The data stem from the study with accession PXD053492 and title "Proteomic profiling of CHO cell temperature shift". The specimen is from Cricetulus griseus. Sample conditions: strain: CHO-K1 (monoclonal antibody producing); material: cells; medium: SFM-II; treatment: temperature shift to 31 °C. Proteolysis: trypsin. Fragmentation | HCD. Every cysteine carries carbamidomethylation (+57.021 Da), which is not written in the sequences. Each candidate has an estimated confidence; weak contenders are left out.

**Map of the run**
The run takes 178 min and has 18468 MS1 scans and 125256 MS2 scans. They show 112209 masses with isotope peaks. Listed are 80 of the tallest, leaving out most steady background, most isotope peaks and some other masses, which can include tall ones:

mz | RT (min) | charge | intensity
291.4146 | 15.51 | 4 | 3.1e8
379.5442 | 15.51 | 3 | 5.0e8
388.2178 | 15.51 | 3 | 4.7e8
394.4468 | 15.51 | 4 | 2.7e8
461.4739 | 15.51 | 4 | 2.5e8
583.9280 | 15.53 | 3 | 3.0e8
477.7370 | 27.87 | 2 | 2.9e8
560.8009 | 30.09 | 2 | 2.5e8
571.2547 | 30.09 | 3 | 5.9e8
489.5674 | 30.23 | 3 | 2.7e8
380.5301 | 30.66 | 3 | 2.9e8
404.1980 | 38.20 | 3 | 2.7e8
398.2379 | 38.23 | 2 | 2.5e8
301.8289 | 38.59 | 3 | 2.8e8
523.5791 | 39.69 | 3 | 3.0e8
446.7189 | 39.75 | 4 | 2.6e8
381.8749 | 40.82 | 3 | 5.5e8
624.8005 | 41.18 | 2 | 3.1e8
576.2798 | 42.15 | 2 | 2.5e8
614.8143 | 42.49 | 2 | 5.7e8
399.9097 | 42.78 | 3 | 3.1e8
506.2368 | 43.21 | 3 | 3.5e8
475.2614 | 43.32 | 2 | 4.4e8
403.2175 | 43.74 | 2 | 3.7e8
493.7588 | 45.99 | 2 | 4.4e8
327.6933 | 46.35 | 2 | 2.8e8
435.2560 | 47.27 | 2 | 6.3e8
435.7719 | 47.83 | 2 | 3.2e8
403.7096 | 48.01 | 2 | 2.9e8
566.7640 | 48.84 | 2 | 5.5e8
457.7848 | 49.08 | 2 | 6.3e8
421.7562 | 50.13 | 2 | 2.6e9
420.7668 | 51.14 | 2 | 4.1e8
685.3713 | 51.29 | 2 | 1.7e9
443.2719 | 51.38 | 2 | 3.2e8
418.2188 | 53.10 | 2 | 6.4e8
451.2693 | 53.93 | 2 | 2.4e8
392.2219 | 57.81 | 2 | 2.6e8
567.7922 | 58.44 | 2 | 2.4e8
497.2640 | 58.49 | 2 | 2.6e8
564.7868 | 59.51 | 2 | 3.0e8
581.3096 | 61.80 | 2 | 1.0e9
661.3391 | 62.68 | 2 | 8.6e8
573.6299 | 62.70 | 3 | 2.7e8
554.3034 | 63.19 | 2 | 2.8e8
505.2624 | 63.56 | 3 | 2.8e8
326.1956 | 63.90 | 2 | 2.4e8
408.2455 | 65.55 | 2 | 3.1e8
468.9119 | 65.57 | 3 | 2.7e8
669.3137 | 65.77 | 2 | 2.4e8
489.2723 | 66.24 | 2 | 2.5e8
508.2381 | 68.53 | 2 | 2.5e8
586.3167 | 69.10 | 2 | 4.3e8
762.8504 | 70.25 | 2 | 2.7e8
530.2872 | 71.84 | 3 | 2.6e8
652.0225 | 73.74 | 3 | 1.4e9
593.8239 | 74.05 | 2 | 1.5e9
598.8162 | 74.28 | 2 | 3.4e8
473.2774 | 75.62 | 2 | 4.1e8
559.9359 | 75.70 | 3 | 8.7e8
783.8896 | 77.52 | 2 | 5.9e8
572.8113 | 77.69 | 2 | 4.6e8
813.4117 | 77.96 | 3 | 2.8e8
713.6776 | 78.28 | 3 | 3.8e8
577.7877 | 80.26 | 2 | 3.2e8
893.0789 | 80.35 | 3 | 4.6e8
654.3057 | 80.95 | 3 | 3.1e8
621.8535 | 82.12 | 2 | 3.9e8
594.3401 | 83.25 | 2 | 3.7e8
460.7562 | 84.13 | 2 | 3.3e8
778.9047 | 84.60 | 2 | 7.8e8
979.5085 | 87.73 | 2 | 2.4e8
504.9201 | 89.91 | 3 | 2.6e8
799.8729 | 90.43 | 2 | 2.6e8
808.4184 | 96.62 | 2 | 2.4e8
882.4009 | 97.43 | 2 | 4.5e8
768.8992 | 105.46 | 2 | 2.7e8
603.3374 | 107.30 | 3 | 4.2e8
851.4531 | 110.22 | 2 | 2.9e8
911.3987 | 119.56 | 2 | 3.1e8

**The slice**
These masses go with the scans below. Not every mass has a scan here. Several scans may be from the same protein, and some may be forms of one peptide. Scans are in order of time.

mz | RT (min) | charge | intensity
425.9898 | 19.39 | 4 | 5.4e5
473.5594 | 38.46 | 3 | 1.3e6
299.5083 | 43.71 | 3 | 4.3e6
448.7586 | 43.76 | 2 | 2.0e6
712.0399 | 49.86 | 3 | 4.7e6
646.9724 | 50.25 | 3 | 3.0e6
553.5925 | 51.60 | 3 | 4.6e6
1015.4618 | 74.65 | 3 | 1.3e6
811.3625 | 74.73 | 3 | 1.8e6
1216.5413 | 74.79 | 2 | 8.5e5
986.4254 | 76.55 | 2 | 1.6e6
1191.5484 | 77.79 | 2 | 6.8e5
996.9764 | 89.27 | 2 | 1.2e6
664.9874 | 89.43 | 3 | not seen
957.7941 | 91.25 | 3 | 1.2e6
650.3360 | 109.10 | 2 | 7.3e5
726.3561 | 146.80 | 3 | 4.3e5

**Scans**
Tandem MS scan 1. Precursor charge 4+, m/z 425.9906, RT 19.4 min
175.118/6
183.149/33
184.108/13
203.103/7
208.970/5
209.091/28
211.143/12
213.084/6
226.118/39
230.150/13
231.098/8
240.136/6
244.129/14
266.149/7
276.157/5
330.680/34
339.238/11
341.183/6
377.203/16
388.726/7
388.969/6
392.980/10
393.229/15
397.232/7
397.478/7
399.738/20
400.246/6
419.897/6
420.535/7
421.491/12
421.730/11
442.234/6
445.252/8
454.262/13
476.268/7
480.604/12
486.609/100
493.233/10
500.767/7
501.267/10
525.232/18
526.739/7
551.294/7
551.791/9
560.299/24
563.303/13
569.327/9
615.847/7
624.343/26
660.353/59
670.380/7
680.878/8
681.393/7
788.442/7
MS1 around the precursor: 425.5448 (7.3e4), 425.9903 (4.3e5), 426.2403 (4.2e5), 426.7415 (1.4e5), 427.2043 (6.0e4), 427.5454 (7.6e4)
Candidate peptides:
1) DKPIKTETKPSVTEK | firm
Fragment assignments: int(PI-CO) (183.15) | int(TE-CO) (203.10) | int(PI) (211.14) | int(TE-H2O) (213.08) | b2-H2O (226.12) | int(KT) (230.15) | int(TE) (231.10) | b2 (244.13) | y2 (276.16) | y6++ (330.68) | int(KPI) (339.24) | b3 (341.18) | y3 (377.20) | y14++++ (397.23) | p-H2O++++ (421.49) | p-NH3++++ (421.73) | y8++ (445.25) | b4 (454.26) | y4 (476.27) | y13+++ (486.61) | y9-H2O++ (500.77) | y9-NH3++ (501.27) | y10-H2O++ (551.29) | y10-NH3++ (551.79) | y10++ (560.30) | y5 (563.30) | int(PIKTE) (569.33) | y11++ (624.34) | y6 (660.35) | y12++ (680.88) | y7 (788.44)

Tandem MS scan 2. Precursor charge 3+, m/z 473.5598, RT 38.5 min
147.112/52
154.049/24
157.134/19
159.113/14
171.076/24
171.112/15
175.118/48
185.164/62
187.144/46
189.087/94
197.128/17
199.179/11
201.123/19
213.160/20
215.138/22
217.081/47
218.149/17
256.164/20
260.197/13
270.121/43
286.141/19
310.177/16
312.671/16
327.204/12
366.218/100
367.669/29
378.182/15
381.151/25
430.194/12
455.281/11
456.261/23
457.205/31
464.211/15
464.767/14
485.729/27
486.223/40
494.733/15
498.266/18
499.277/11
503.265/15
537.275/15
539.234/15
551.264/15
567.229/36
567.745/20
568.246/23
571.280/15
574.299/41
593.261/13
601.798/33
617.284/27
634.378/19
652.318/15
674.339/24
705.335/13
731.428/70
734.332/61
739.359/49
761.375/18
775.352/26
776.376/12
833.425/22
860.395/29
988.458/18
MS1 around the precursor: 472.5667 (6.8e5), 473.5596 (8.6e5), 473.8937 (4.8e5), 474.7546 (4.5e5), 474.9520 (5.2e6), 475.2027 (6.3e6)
Candidate peptides:
1) SETLQADHFNTR | firm
Fragment assignments: y1 (175.12) | a2 (189.09) | b2 (217.08) | y8-H2O++ (485.73) | y8-NH3++ (486.22) | y8++ (494.73) | y4 (537.28) | y10++ (601.80) | y5 (674.34) | y7 (860.40) | y8 (988.46)

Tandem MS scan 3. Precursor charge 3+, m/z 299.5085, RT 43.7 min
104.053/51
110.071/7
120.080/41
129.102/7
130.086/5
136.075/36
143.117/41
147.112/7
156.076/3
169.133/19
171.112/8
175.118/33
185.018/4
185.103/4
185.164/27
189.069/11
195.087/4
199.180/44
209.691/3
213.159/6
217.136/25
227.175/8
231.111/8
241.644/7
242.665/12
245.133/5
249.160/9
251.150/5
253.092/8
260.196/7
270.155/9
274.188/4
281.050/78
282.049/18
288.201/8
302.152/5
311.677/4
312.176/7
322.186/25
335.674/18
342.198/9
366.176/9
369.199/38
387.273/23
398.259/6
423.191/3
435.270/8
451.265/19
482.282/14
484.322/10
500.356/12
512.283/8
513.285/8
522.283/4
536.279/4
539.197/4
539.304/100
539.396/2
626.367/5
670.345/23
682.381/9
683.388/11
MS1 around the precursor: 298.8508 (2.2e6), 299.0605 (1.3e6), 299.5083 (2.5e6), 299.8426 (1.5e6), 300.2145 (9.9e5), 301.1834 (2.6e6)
Candidate peptides:
1) LIMGIGHR | firm
Fragment assignments: imm. M (104.05) | imm. H (110.07) | y1 (175.12) | y3++ (185.10) | a2 (199.18) | b2 (227.18) | y4++ (241.64) | y5++ (270.16) | int(IMG) (302.15) | y2 (312.18) | y6++ (335.67) | y3 (369.20) | y4 (482.28) | y5-NH3 (522.28) | y5 (539.30) | y6 (670.35)

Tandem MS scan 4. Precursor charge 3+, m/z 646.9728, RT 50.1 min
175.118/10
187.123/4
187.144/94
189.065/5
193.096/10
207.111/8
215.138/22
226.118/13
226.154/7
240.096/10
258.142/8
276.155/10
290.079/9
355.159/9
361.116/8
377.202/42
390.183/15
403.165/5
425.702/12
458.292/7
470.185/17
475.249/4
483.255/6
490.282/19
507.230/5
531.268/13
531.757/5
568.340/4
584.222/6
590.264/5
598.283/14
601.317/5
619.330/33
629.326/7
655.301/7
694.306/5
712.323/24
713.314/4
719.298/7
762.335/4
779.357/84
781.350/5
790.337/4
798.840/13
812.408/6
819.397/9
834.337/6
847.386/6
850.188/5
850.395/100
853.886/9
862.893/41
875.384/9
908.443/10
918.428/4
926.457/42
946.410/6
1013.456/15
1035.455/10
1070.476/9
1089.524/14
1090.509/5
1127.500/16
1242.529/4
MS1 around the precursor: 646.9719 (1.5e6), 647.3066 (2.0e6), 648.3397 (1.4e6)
Candidate peptides:
1) TIKPQEDGGYACEITEK | firm
Fragment assignments: a2 (187.14) | b2 (215.14) | int(PQ) (226.12) | int(KP) (226.15) | y2-H2O (258.14) | y2 (276.16) | int(CE) (290.08) | int(PQE) (355.16) | int(ACE) (361.12) | y3 (377.20) | y6++ (390.18) | int(CEI) (403.17) | y7++ (425.70) | int(PQED) (470.19) | int(KPQE) (483.26) | y4 (490.28) | y8++ (507.23) | b5 (568.34) | y5-H2O (601.32) | y5 (619.33) | y6-NH3 (762.34) | y6 (779.36) | y14-NH3++ (790.34) | y14++ (798.84) | b7 (812.41) | y7 (850.40) | y15-H2O++ (853.89) | y15++ (862.89) | b9-H2O (908.44) | b9 (926.46) | y8 (1013.46) | y9 (1070.48) | b10 (1089.52) | y10 (1127.50) | y11 (1242.53)

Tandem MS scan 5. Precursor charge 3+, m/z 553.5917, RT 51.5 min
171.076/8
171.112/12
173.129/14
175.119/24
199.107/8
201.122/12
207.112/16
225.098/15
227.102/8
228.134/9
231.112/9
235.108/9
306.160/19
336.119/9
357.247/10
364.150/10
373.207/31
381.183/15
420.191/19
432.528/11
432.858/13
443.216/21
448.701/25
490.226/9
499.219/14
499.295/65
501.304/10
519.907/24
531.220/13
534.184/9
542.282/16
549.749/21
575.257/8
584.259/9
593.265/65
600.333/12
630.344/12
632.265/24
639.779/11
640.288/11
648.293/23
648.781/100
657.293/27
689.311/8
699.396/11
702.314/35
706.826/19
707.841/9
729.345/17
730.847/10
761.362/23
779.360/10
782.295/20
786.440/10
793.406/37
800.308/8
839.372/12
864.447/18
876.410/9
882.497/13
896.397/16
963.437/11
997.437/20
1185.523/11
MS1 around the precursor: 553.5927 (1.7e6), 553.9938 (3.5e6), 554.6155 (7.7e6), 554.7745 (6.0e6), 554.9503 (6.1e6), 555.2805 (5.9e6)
Candidate peptides:
1) TPGDFNYAYEKPEK | firm
Fragment assignments: a2 (171.11) | b2 (199.11) | a3 (228.13) | y3 (373.21) | y4 (501.30) | y13+++ (519.91) | y5 (630.34) | b6 (632.27) | y13++ (779.36) | y6 (793.41) | y7 (864.45)
Probably co-isolated: YGDSEFTVQSTTGHCVHMR/4 at m/z 553.74, with y1 (175.12) | y2 (306.16) | b3 (336.12) | y3 (443.22) | y4 (542.28) | y5 (702.31) | b7 (800.31) | y6 (839.37) | y7 (896.40) | y8 (997.44) | y10 (1185.52)

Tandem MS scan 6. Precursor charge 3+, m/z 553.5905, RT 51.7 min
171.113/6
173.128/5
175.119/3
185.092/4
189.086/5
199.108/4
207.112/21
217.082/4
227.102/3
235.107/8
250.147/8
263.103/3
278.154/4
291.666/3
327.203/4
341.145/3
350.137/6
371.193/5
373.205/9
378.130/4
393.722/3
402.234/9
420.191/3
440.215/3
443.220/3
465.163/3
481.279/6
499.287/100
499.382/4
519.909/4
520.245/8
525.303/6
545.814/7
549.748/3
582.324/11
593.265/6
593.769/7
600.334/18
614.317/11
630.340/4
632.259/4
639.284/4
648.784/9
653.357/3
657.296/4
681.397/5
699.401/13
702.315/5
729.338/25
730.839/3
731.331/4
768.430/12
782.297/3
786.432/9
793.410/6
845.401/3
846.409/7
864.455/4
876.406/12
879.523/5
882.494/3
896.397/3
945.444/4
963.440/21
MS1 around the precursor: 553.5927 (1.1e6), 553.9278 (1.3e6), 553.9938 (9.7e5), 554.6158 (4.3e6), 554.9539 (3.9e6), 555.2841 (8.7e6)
The same precursor as scan 5 and at about the same time. The peaks in common include that scan's b2, b6, y3, y5, y6, y7 and y13+++.
Candidate peptides:
1) TPGDFNYAYEKPEK | good
Fragment assignments: a2 (171.11) | b2 (199.11) | y3 (373.21) | y13+++ (519.91) | y5 (630.34) | b6 (632.26) | y11++ (702.32) | y12++ (730.84) | y6 (793.41) | y7 (864.46)

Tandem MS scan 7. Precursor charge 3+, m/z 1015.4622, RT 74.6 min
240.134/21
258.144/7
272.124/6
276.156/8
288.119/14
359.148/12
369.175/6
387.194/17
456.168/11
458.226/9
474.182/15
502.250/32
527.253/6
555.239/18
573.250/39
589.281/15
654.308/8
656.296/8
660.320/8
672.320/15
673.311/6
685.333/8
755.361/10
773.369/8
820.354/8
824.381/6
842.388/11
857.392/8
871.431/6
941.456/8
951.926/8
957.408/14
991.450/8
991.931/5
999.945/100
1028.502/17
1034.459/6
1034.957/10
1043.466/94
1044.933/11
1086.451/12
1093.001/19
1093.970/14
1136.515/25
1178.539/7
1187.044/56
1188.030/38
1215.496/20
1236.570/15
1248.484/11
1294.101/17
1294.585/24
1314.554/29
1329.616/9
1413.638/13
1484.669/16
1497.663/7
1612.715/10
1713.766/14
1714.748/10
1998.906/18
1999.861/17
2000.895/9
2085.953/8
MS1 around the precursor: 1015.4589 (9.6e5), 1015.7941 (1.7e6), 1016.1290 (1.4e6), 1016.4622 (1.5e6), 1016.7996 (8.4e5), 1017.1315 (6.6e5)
Candidate peptides:
1) VSAEADVTSVSPGMTQAVVEEHCASPEEK | firm
Fragment assignments: b3-H2O (240.13) | b3 (258.14) | int(AEA) (272.12) | y2 (276.16) | int(SAE) (288.12) | b4-H2O (369.18) | b4 (387.19) | int(HCAS) (456.17) | b5 (458.23) | y4 (502.25) | b6-H2O (555.24) | b6 (573.25) | y5 (589.28) | b7-H2O (654.31) | y6 (660.32) | b7 (672.32) | b8-H2O (755.36) | b8 (773.37) | y7 (820.35) | b9-H2O (842.39) | y15++ (857.39) | b10-H2O (941.46) | y8 (957.41) | y18-NH3++ (991.45) | y18++ (999.95) | b11-H2O (1028.50) | y19-H2O++ (1034.46) | y19-NH3++ (1034.96) | y19++ (1043.47) | y9 (1086.45) | y20++ (1093.00) | y21++ (1136.52) | y22-NH3++ (1178.54) | y22++ (1187.04) | y10 (1215.50) | y23++ (1236.57) | y24++ (1294.10) | y11 (1314.55) | y25++ (1329.62) | y12 (1413.64) | y13 (1484.67) | y14 (1612.72) | y15 (1713.77) | y18 (1998.91) | y19 (2085.95)

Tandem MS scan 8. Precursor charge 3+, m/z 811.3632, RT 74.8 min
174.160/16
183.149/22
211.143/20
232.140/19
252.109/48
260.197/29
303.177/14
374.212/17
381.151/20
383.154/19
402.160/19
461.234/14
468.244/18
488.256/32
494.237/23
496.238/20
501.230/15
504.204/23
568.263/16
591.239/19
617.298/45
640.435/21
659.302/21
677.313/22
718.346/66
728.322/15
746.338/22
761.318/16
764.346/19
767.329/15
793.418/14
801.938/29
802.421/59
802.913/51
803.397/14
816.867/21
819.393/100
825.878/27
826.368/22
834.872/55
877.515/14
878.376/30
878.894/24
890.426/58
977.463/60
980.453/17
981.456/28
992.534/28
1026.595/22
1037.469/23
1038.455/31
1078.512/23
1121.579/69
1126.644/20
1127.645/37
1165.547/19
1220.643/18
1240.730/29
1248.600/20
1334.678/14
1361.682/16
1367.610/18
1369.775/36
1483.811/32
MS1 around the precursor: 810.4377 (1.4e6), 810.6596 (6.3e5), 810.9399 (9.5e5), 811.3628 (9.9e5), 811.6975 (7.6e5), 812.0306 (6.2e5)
Candidate peptides:
1) ESSPLYSPGFSDSTSATTENAAGR | firm
Fragment assignments: int(PL-CO) (183.15) | int(PL) (211.14) | y2 (232.14) | y3 (303.18) | y4 (374.21) | b4-H2O (383.15) | y5 (488.26) | b5-H2O (496.24) | int(PGFSD) (504.20) | int(PGFSDS) (591.24) | y6 (617.30) | b6-H2O (659.30) | b6 (677.31) | y7 (718.35) | b7-H2O (746.34) | b7 (764.35) | y8 (819.39) | y17-H2O++ (825.88) | y17-NH3++ (826.37) | y17++ (834.87) | y9 (890.43) | y10 (977.46) | y11 (1078.51) | y12 (1165.55) | y14 (1367.61)
Probably co-isolated: HNELTGDNVGPLILK/2 at m/z 810.44, with b2 (252.11) | y2 (260.20) | b3 (381.15) | b4 (494.24) | y6 (640.44) | b7 (767.33) | y11 (1126.64)

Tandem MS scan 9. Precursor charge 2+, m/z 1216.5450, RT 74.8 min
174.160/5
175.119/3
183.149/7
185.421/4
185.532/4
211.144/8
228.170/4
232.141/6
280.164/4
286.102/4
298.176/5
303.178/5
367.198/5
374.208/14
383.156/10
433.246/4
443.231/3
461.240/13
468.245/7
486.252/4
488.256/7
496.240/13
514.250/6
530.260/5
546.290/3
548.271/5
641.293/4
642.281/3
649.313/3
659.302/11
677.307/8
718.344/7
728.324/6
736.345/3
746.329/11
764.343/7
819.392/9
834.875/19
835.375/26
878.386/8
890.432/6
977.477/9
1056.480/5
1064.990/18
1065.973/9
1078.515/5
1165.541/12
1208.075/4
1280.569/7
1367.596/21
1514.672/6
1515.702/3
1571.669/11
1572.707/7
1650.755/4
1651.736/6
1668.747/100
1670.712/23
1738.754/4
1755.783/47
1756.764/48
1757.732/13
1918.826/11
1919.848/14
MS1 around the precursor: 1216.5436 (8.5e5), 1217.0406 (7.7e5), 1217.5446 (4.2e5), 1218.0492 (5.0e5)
Same neutral mass as scan 8, in a different charge state and at about the same time. Shared peaks include scan 8's y7, y8, y9, y10, y11, y12, y14 and y17++.
Candidate peptides:
1) ESSPLYSPGFSDSTSATTENAAGR | firm
Fragment assignments: y1 (175.12) | int(PL-CO) (183.15) | int(PL) (211.14) | y2 (232.14) | int(SPL-H2O) (280.16) | b3-H2O (286.10) | int(SPL) (298.18) | y3 (303.18) | y4 (374.21) | b4-H2O (383.16) | int(SPLY) (461.24) | a5 (486.25) | y5 (488.26) | b5-H2O (496.24) | b5 (514.25) | a6 (649.31) | b6-H2O (659.30) | b6 (677.31) | y7 (718.34) | a7 (736.35) | b7-H2O (746.33) | b7 (764.34) | y8 (819.39) | y17++ (834.88) | y17++ 13C (835.38) | y18++ (878.39) | y9 (890.43) | y10 (977.48) | y21-NH3++ (1056.48) | y21++ (1064.99) | y11 (1078.52) | y12 (1165.54) | y13 (1280.57) | y14 (1367.60) | y15 (1514.67) | y16 (1571.67) | y17-H2O (1650.76) | y17-NH3 (1651.74) | y17 (1668.75) | y18-NH3 (1738.75) | y18 (1755.78) | y19 (1918.83)

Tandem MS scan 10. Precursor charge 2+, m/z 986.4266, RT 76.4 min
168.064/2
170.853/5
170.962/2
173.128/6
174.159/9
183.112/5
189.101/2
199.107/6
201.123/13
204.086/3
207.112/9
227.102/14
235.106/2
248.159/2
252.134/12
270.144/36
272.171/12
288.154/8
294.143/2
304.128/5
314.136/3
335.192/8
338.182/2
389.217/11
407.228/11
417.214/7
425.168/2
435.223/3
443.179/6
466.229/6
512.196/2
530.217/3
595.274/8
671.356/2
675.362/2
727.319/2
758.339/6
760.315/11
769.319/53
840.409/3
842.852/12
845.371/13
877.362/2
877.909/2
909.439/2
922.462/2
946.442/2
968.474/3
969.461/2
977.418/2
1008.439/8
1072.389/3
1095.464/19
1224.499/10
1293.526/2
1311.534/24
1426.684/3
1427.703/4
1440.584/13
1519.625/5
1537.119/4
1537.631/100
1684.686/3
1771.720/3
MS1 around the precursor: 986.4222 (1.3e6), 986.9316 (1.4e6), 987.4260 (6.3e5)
Candidate peptides:
1) ISSFPESESYSYEMSTK | firm
Fragment assignments: a2 (173.13) | b2-H2O (183.11) | int(PE-CO) (199.11) | b2 (201.12) | int(SF-CO) (207.11) | int(PE) (227.10) | int(SF) (235.11) | y2 (248.16) | b3-H2O (270.14) | b3 (288.15) | int(PES) (314.14) | y3 (335.19) | a4 (407.23) | b4-H2O (417.21) | b4 (435.22) | int(PESE) (443.18) | y4 (466.23) | y5 (595.27) | y6 (758.34) | y13-H2O++ (760.32) | y13++ (769.32) | y14++ (842.85) | y7 (845.37) | y15-H2O++ (877.36) | p-H2O++ (977.42) | y8 (1008.44) | y9 (1095.46) | y10 (1224.50) | y11-H2O (1293.53) | y11 (1311.53) | y12 (1440.58) | y13-H2O (1519.63) | y13 (1537.63) | y14 (1684.69) | y15 (1771.72)

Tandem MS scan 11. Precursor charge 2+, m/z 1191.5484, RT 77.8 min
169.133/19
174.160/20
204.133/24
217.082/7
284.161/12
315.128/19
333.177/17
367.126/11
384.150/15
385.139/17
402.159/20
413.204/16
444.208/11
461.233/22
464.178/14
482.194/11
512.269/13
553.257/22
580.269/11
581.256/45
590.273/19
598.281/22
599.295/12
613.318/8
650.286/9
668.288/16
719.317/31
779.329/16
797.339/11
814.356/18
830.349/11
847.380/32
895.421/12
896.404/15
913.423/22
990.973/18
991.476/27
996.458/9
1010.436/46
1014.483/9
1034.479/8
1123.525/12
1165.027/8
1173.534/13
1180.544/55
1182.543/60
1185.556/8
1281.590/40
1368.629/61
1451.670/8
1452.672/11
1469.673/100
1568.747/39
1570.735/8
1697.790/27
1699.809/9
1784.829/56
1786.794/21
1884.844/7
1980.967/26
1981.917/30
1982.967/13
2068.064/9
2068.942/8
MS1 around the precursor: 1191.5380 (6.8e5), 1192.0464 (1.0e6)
Candidate peptides:
1) QGESPVSEVTSTGLYQEEQEGK | firm
Fragment assignments: y2 (204.13) | int(ES) (217.08) | int(SPV) (284.16) | b3 (315.13) | y3 (333.18) | b4-H2O (384.15) | b4-NH3 (385.14) | b4 (402.16) | int(ESPV) (413.20) | y4-NH3 (444.21) | y4 (461.23) | b5-NH3 (482.19) | int(PVSEV) (512.27) | b6-H2O (580.27) | b6-NH3 (581.26) | y5 (590.27) | b6 (598.28) | int(PVSEVT) (613.32) | b7-NH3 (668.29) | y6 (719.32) | b8-NH3 (797.34) | b8 (814.36) | y7-NH3 (830.35) | y7 (847.38) | b9-H2O (895.42) | b9-NH3 (896.40) | b9 (913.42) | y18++ (990.97) | y18++ 13C (991.48) | b10-H2O (996.46) | y8 (1010.44) | b10 (1014.48) | y19++ (1034.48) | y9 (1123.53) | y10 (1180.54) | p-H2O++ (1182.54) | y11 (1281.59) | y12 (1368.63) | y13-H2O (1451.67) | y13-NH3 (1452.67) | y13 (1469.67) | y14 (1568.75) | y15 (1697.79) | y16 (1784.83) | y18 (1980.97)

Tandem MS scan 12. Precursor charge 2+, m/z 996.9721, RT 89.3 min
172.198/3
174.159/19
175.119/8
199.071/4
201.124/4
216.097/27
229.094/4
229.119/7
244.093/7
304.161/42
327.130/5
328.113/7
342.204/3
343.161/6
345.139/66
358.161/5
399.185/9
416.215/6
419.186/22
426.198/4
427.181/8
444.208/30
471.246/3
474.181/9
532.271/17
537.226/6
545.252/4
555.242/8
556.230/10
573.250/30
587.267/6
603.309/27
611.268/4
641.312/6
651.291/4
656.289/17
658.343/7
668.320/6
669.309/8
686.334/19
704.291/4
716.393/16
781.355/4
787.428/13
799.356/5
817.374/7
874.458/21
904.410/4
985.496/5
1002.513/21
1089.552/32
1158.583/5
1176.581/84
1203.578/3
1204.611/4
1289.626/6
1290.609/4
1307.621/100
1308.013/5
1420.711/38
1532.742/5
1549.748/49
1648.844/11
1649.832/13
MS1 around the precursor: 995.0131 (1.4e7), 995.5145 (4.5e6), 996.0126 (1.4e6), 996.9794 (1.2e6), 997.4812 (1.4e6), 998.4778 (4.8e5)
Candidate peptides:
1) TNEVEIMSSQSALALDER | firm
Fragment assignments: y1 (175.12) | b2-NH3 (199.07) | int(EV-CO) (201.12) | b2 (216.10) | int(EV) (229.12) | int(NE) (244.09) | y2 (304.16) | b3-H2O (327.13) | b3-NH3 (328.11) | int(VEI) (342.20) | int(NEV) (343.16) | b3 (345.14) | int(EVE) (358.16) | a4 (416.22) | y3 (419.19) | b4-H2O (426.20) | b4-NH3 (427.18) | b4 (444.21) | int(EVEI) (471.25) | y4 (532.27) | a5 (545.25) | b5-H2O (555.24) | b5 (573.25) | y5 (603.31) | a6 (658.34) | b6-H2O (668.32) | b6-NH3 (669.31) | b6 (686.33) | y6 (716.39) | y7 (787.43) | b7-H2O (799.36) | b7 (817.37) | y8 (874.46) | b8 (904.41) | y9-NH3 (985.50) | y9 (1002.51) | y10 (1089.55) | y11-H2O (1158.58) | y11 (1176.58) | y12-NH3 (1290.61) | y12 (1307.62) | y13 (1420.71) | y14 (1549.75)

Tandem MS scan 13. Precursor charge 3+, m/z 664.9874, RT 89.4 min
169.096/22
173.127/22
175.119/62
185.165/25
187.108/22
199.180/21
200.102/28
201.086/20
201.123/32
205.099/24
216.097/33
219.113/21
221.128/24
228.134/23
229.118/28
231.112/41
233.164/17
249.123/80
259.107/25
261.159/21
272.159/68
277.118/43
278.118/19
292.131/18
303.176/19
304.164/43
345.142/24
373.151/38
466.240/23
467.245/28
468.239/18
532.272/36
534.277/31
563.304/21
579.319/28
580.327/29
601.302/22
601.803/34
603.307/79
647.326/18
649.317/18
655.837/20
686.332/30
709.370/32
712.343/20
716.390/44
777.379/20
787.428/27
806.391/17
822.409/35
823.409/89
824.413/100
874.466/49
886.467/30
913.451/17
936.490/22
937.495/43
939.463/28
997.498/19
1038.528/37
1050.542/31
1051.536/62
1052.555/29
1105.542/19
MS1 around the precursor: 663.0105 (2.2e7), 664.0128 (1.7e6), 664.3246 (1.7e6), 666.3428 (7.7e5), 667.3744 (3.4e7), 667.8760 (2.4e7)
Same neutral mass as scan 12, in a different charge state and at about the same time. Shared peaks include scan 12's b6, y1, y2, y4, y5, y6, y7 and y8.
Candidate peptides:
1) TNEVEIMSSQSALALDER | firm
Fragment assignments: y1 (175.12) | b2 (216.10) | int(SAL) (272.16) | y2 (304.16) | b3 (345.14) | y4 (532.27) | y5 (603.31) | b6 (686.33) | y6 (716.39) | y7 (787.43) | y8 (874.47)

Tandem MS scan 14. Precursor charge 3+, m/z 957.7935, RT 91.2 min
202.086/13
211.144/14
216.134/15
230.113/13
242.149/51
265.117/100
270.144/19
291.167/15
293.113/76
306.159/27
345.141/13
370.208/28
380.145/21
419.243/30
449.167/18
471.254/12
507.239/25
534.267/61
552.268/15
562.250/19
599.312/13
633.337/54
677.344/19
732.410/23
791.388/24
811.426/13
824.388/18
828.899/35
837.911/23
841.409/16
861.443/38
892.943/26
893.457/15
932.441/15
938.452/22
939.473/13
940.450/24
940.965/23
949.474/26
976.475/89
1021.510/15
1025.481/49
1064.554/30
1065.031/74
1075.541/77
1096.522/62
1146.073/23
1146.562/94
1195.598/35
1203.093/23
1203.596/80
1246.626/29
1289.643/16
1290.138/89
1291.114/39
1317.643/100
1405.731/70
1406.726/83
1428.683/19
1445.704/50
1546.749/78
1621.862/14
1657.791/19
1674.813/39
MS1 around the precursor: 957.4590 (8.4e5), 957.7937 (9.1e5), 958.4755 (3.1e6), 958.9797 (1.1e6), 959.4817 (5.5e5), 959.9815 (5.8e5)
Candidate peptides:
1) YESSLYSQ(deam)EYSKPIVASFNGLSEGSK | tentative
Fragment assignments: int(PI) (211.14) | y2-H2O (216.13) | a2 (265.12) | y3 (291.17) | b2 (293.11) | b3 (380.15) | b4-H2O (449.17) | y5 (507.24) | b5-H2O (562.25) | y7 (677.34) | y8 (791.39) | y9 (938.45) | y19++ (1021.51) | y10 (1025.48) | y20++ (1065.03) | y11 (1096.52) | y21++ (1146.56) | y12 (1195.60) | y22++ (1203.09) | y23++ (1246.63) | y24++ (1290.14) | b23++ (1291.11) | y14 (1405.73) | y14 13C (1406.73)

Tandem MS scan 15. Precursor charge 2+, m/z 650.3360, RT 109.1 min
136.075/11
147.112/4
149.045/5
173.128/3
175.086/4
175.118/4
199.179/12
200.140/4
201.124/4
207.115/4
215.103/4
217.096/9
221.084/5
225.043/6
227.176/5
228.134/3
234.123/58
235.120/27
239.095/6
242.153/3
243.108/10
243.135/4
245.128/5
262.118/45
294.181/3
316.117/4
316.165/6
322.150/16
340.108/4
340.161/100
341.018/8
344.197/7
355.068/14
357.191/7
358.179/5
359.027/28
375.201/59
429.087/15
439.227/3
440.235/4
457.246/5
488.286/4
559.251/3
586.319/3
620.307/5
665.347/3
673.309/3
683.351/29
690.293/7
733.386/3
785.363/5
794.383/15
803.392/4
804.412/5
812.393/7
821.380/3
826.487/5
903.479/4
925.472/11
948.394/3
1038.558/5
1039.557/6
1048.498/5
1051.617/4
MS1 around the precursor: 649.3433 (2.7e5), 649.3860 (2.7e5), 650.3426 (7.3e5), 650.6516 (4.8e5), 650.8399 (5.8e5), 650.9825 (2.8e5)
Candidate peptides:
1) NFLIEPFVPHS | firm
Fragment assignments: int(LI-CO) (199.18) | int(LI) (227.18) | a2 (234.12) | int(PH) (235.12) | y2 (243.11) | int(IE) (243.14) | int(PF) (245.13) | b2 (262.12) | y3-H2O (322.15) | y3 (340.16) | int(PFV) (344.20) | b3-H2O (357.19) | b3-NH3 (358.18) | b3 (375.20) | y4 (439.23) | b4 (488.29) | y6 (683.35) | y7-H2O (794.38) | y7 (812.39) | y8 (925.47) | y9 (1038.56) | b9-H2O (1039.56)

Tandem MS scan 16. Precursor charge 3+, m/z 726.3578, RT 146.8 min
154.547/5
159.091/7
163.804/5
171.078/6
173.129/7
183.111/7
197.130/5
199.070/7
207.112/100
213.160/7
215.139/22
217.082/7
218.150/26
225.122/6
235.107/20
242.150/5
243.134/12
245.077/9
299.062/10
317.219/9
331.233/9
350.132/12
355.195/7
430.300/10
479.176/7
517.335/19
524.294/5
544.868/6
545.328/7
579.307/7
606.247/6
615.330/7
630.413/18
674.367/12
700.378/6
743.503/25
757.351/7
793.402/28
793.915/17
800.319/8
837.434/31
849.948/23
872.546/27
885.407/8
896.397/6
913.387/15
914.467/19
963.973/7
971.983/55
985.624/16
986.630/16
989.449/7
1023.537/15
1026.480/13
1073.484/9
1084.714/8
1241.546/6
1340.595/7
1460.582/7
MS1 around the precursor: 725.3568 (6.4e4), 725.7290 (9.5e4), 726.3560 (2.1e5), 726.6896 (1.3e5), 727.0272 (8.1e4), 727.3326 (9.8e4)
Candidate peptides:
1) SFDELGEIIQSVYEDLVAK with a sodium ion in place of a proton (+21.982 Da) (unlocalised) | good
Fragment assignments: a2 (207.11) | int(LV) (213.16) | int(EL-CO) (215.14) | int(DE-CO) (217.08) | y2 (218.15) | int(EL-H2O) (225.12) | b2 (235.11) | int(IQ) (242.15) | int(EL) (243.13) | int(DE) (245.08) | y3 (317.22) | b3 (350.13) | y4 (430.30) | b4 (479.18) | y5 (545.33) | y6 (674.37) | y14++ (793.40) | y7 (837.43) | y15++ (849.95) | b8 (913.39) | y16++ (914.47) | y17++ (971.98) | y9 (1023.54) | b9 (1026.48) | b11 (1241.55)

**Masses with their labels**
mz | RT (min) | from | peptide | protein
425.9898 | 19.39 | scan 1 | DKPIKTETKPSVTEK | Map1b
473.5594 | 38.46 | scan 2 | SETLQADHFNTR | Dip2b
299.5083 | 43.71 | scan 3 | LIMGIGHR | Acly
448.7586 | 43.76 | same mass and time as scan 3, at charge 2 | LIMGIGHR | Acly
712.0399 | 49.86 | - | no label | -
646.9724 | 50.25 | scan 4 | TIKPQEDGGYACEITEK | Map1b
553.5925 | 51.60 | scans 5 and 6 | TPGDFNYAYEKPEK | Map1b
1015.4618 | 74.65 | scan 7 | VSAEADVTSVSPGMTQAVVEEHCASPEEK | Map1b
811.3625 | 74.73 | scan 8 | ESSPLYSPGFSDSTSATTENAAGR | Map1b
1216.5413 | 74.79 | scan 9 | ESSPLYSPGFSDSTSATTENAAGR | Map1b
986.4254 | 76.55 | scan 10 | ISSFPESESYSYEMSTK | Map1b
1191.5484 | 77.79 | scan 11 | QGESPVSEVTSTGLYQEEQEGK | Map1b
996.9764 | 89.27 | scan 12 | TNEVEIMSSQSALALDER | Map1b
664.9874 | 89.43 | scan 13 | TNEVEIMSSQSALALDER | Map1b
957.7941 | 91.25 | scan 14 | YESSLYSQ(deam)EYSKPIVASFNGLSEGSK (only a guess) | Map1b, if the peptide is right
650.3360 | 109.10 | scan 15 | NFLIEPFVPHS | Acly
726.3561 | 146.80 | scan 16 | SFDELGEIIQSVYEDLVAK + a sodium ion in place of a proton (+21.982 Da) (site open) | Acly

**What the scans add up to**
- Scans 1, 4, 5, 6, 7, 8, 9, 10, 11, 12 and 13: 8 peptides of Microtubule-associated protein 1B (Map1b, A0A8C2MBL3). These scans cover residues 591-605, 1285-1313, 1434-1455, 1472-1489, 1786-1809, 1858-1871, 1923-1939 and 2008-2024 of its 2462 residues. Scan 14 may belong here too.
- Scans 3, 15 and 16: 3 peptides of ATP-citrate synthase (Acly, A0A9J7GE25). These scans cover residues 104-114, 789-807 and 969-976 of its 1101 residues.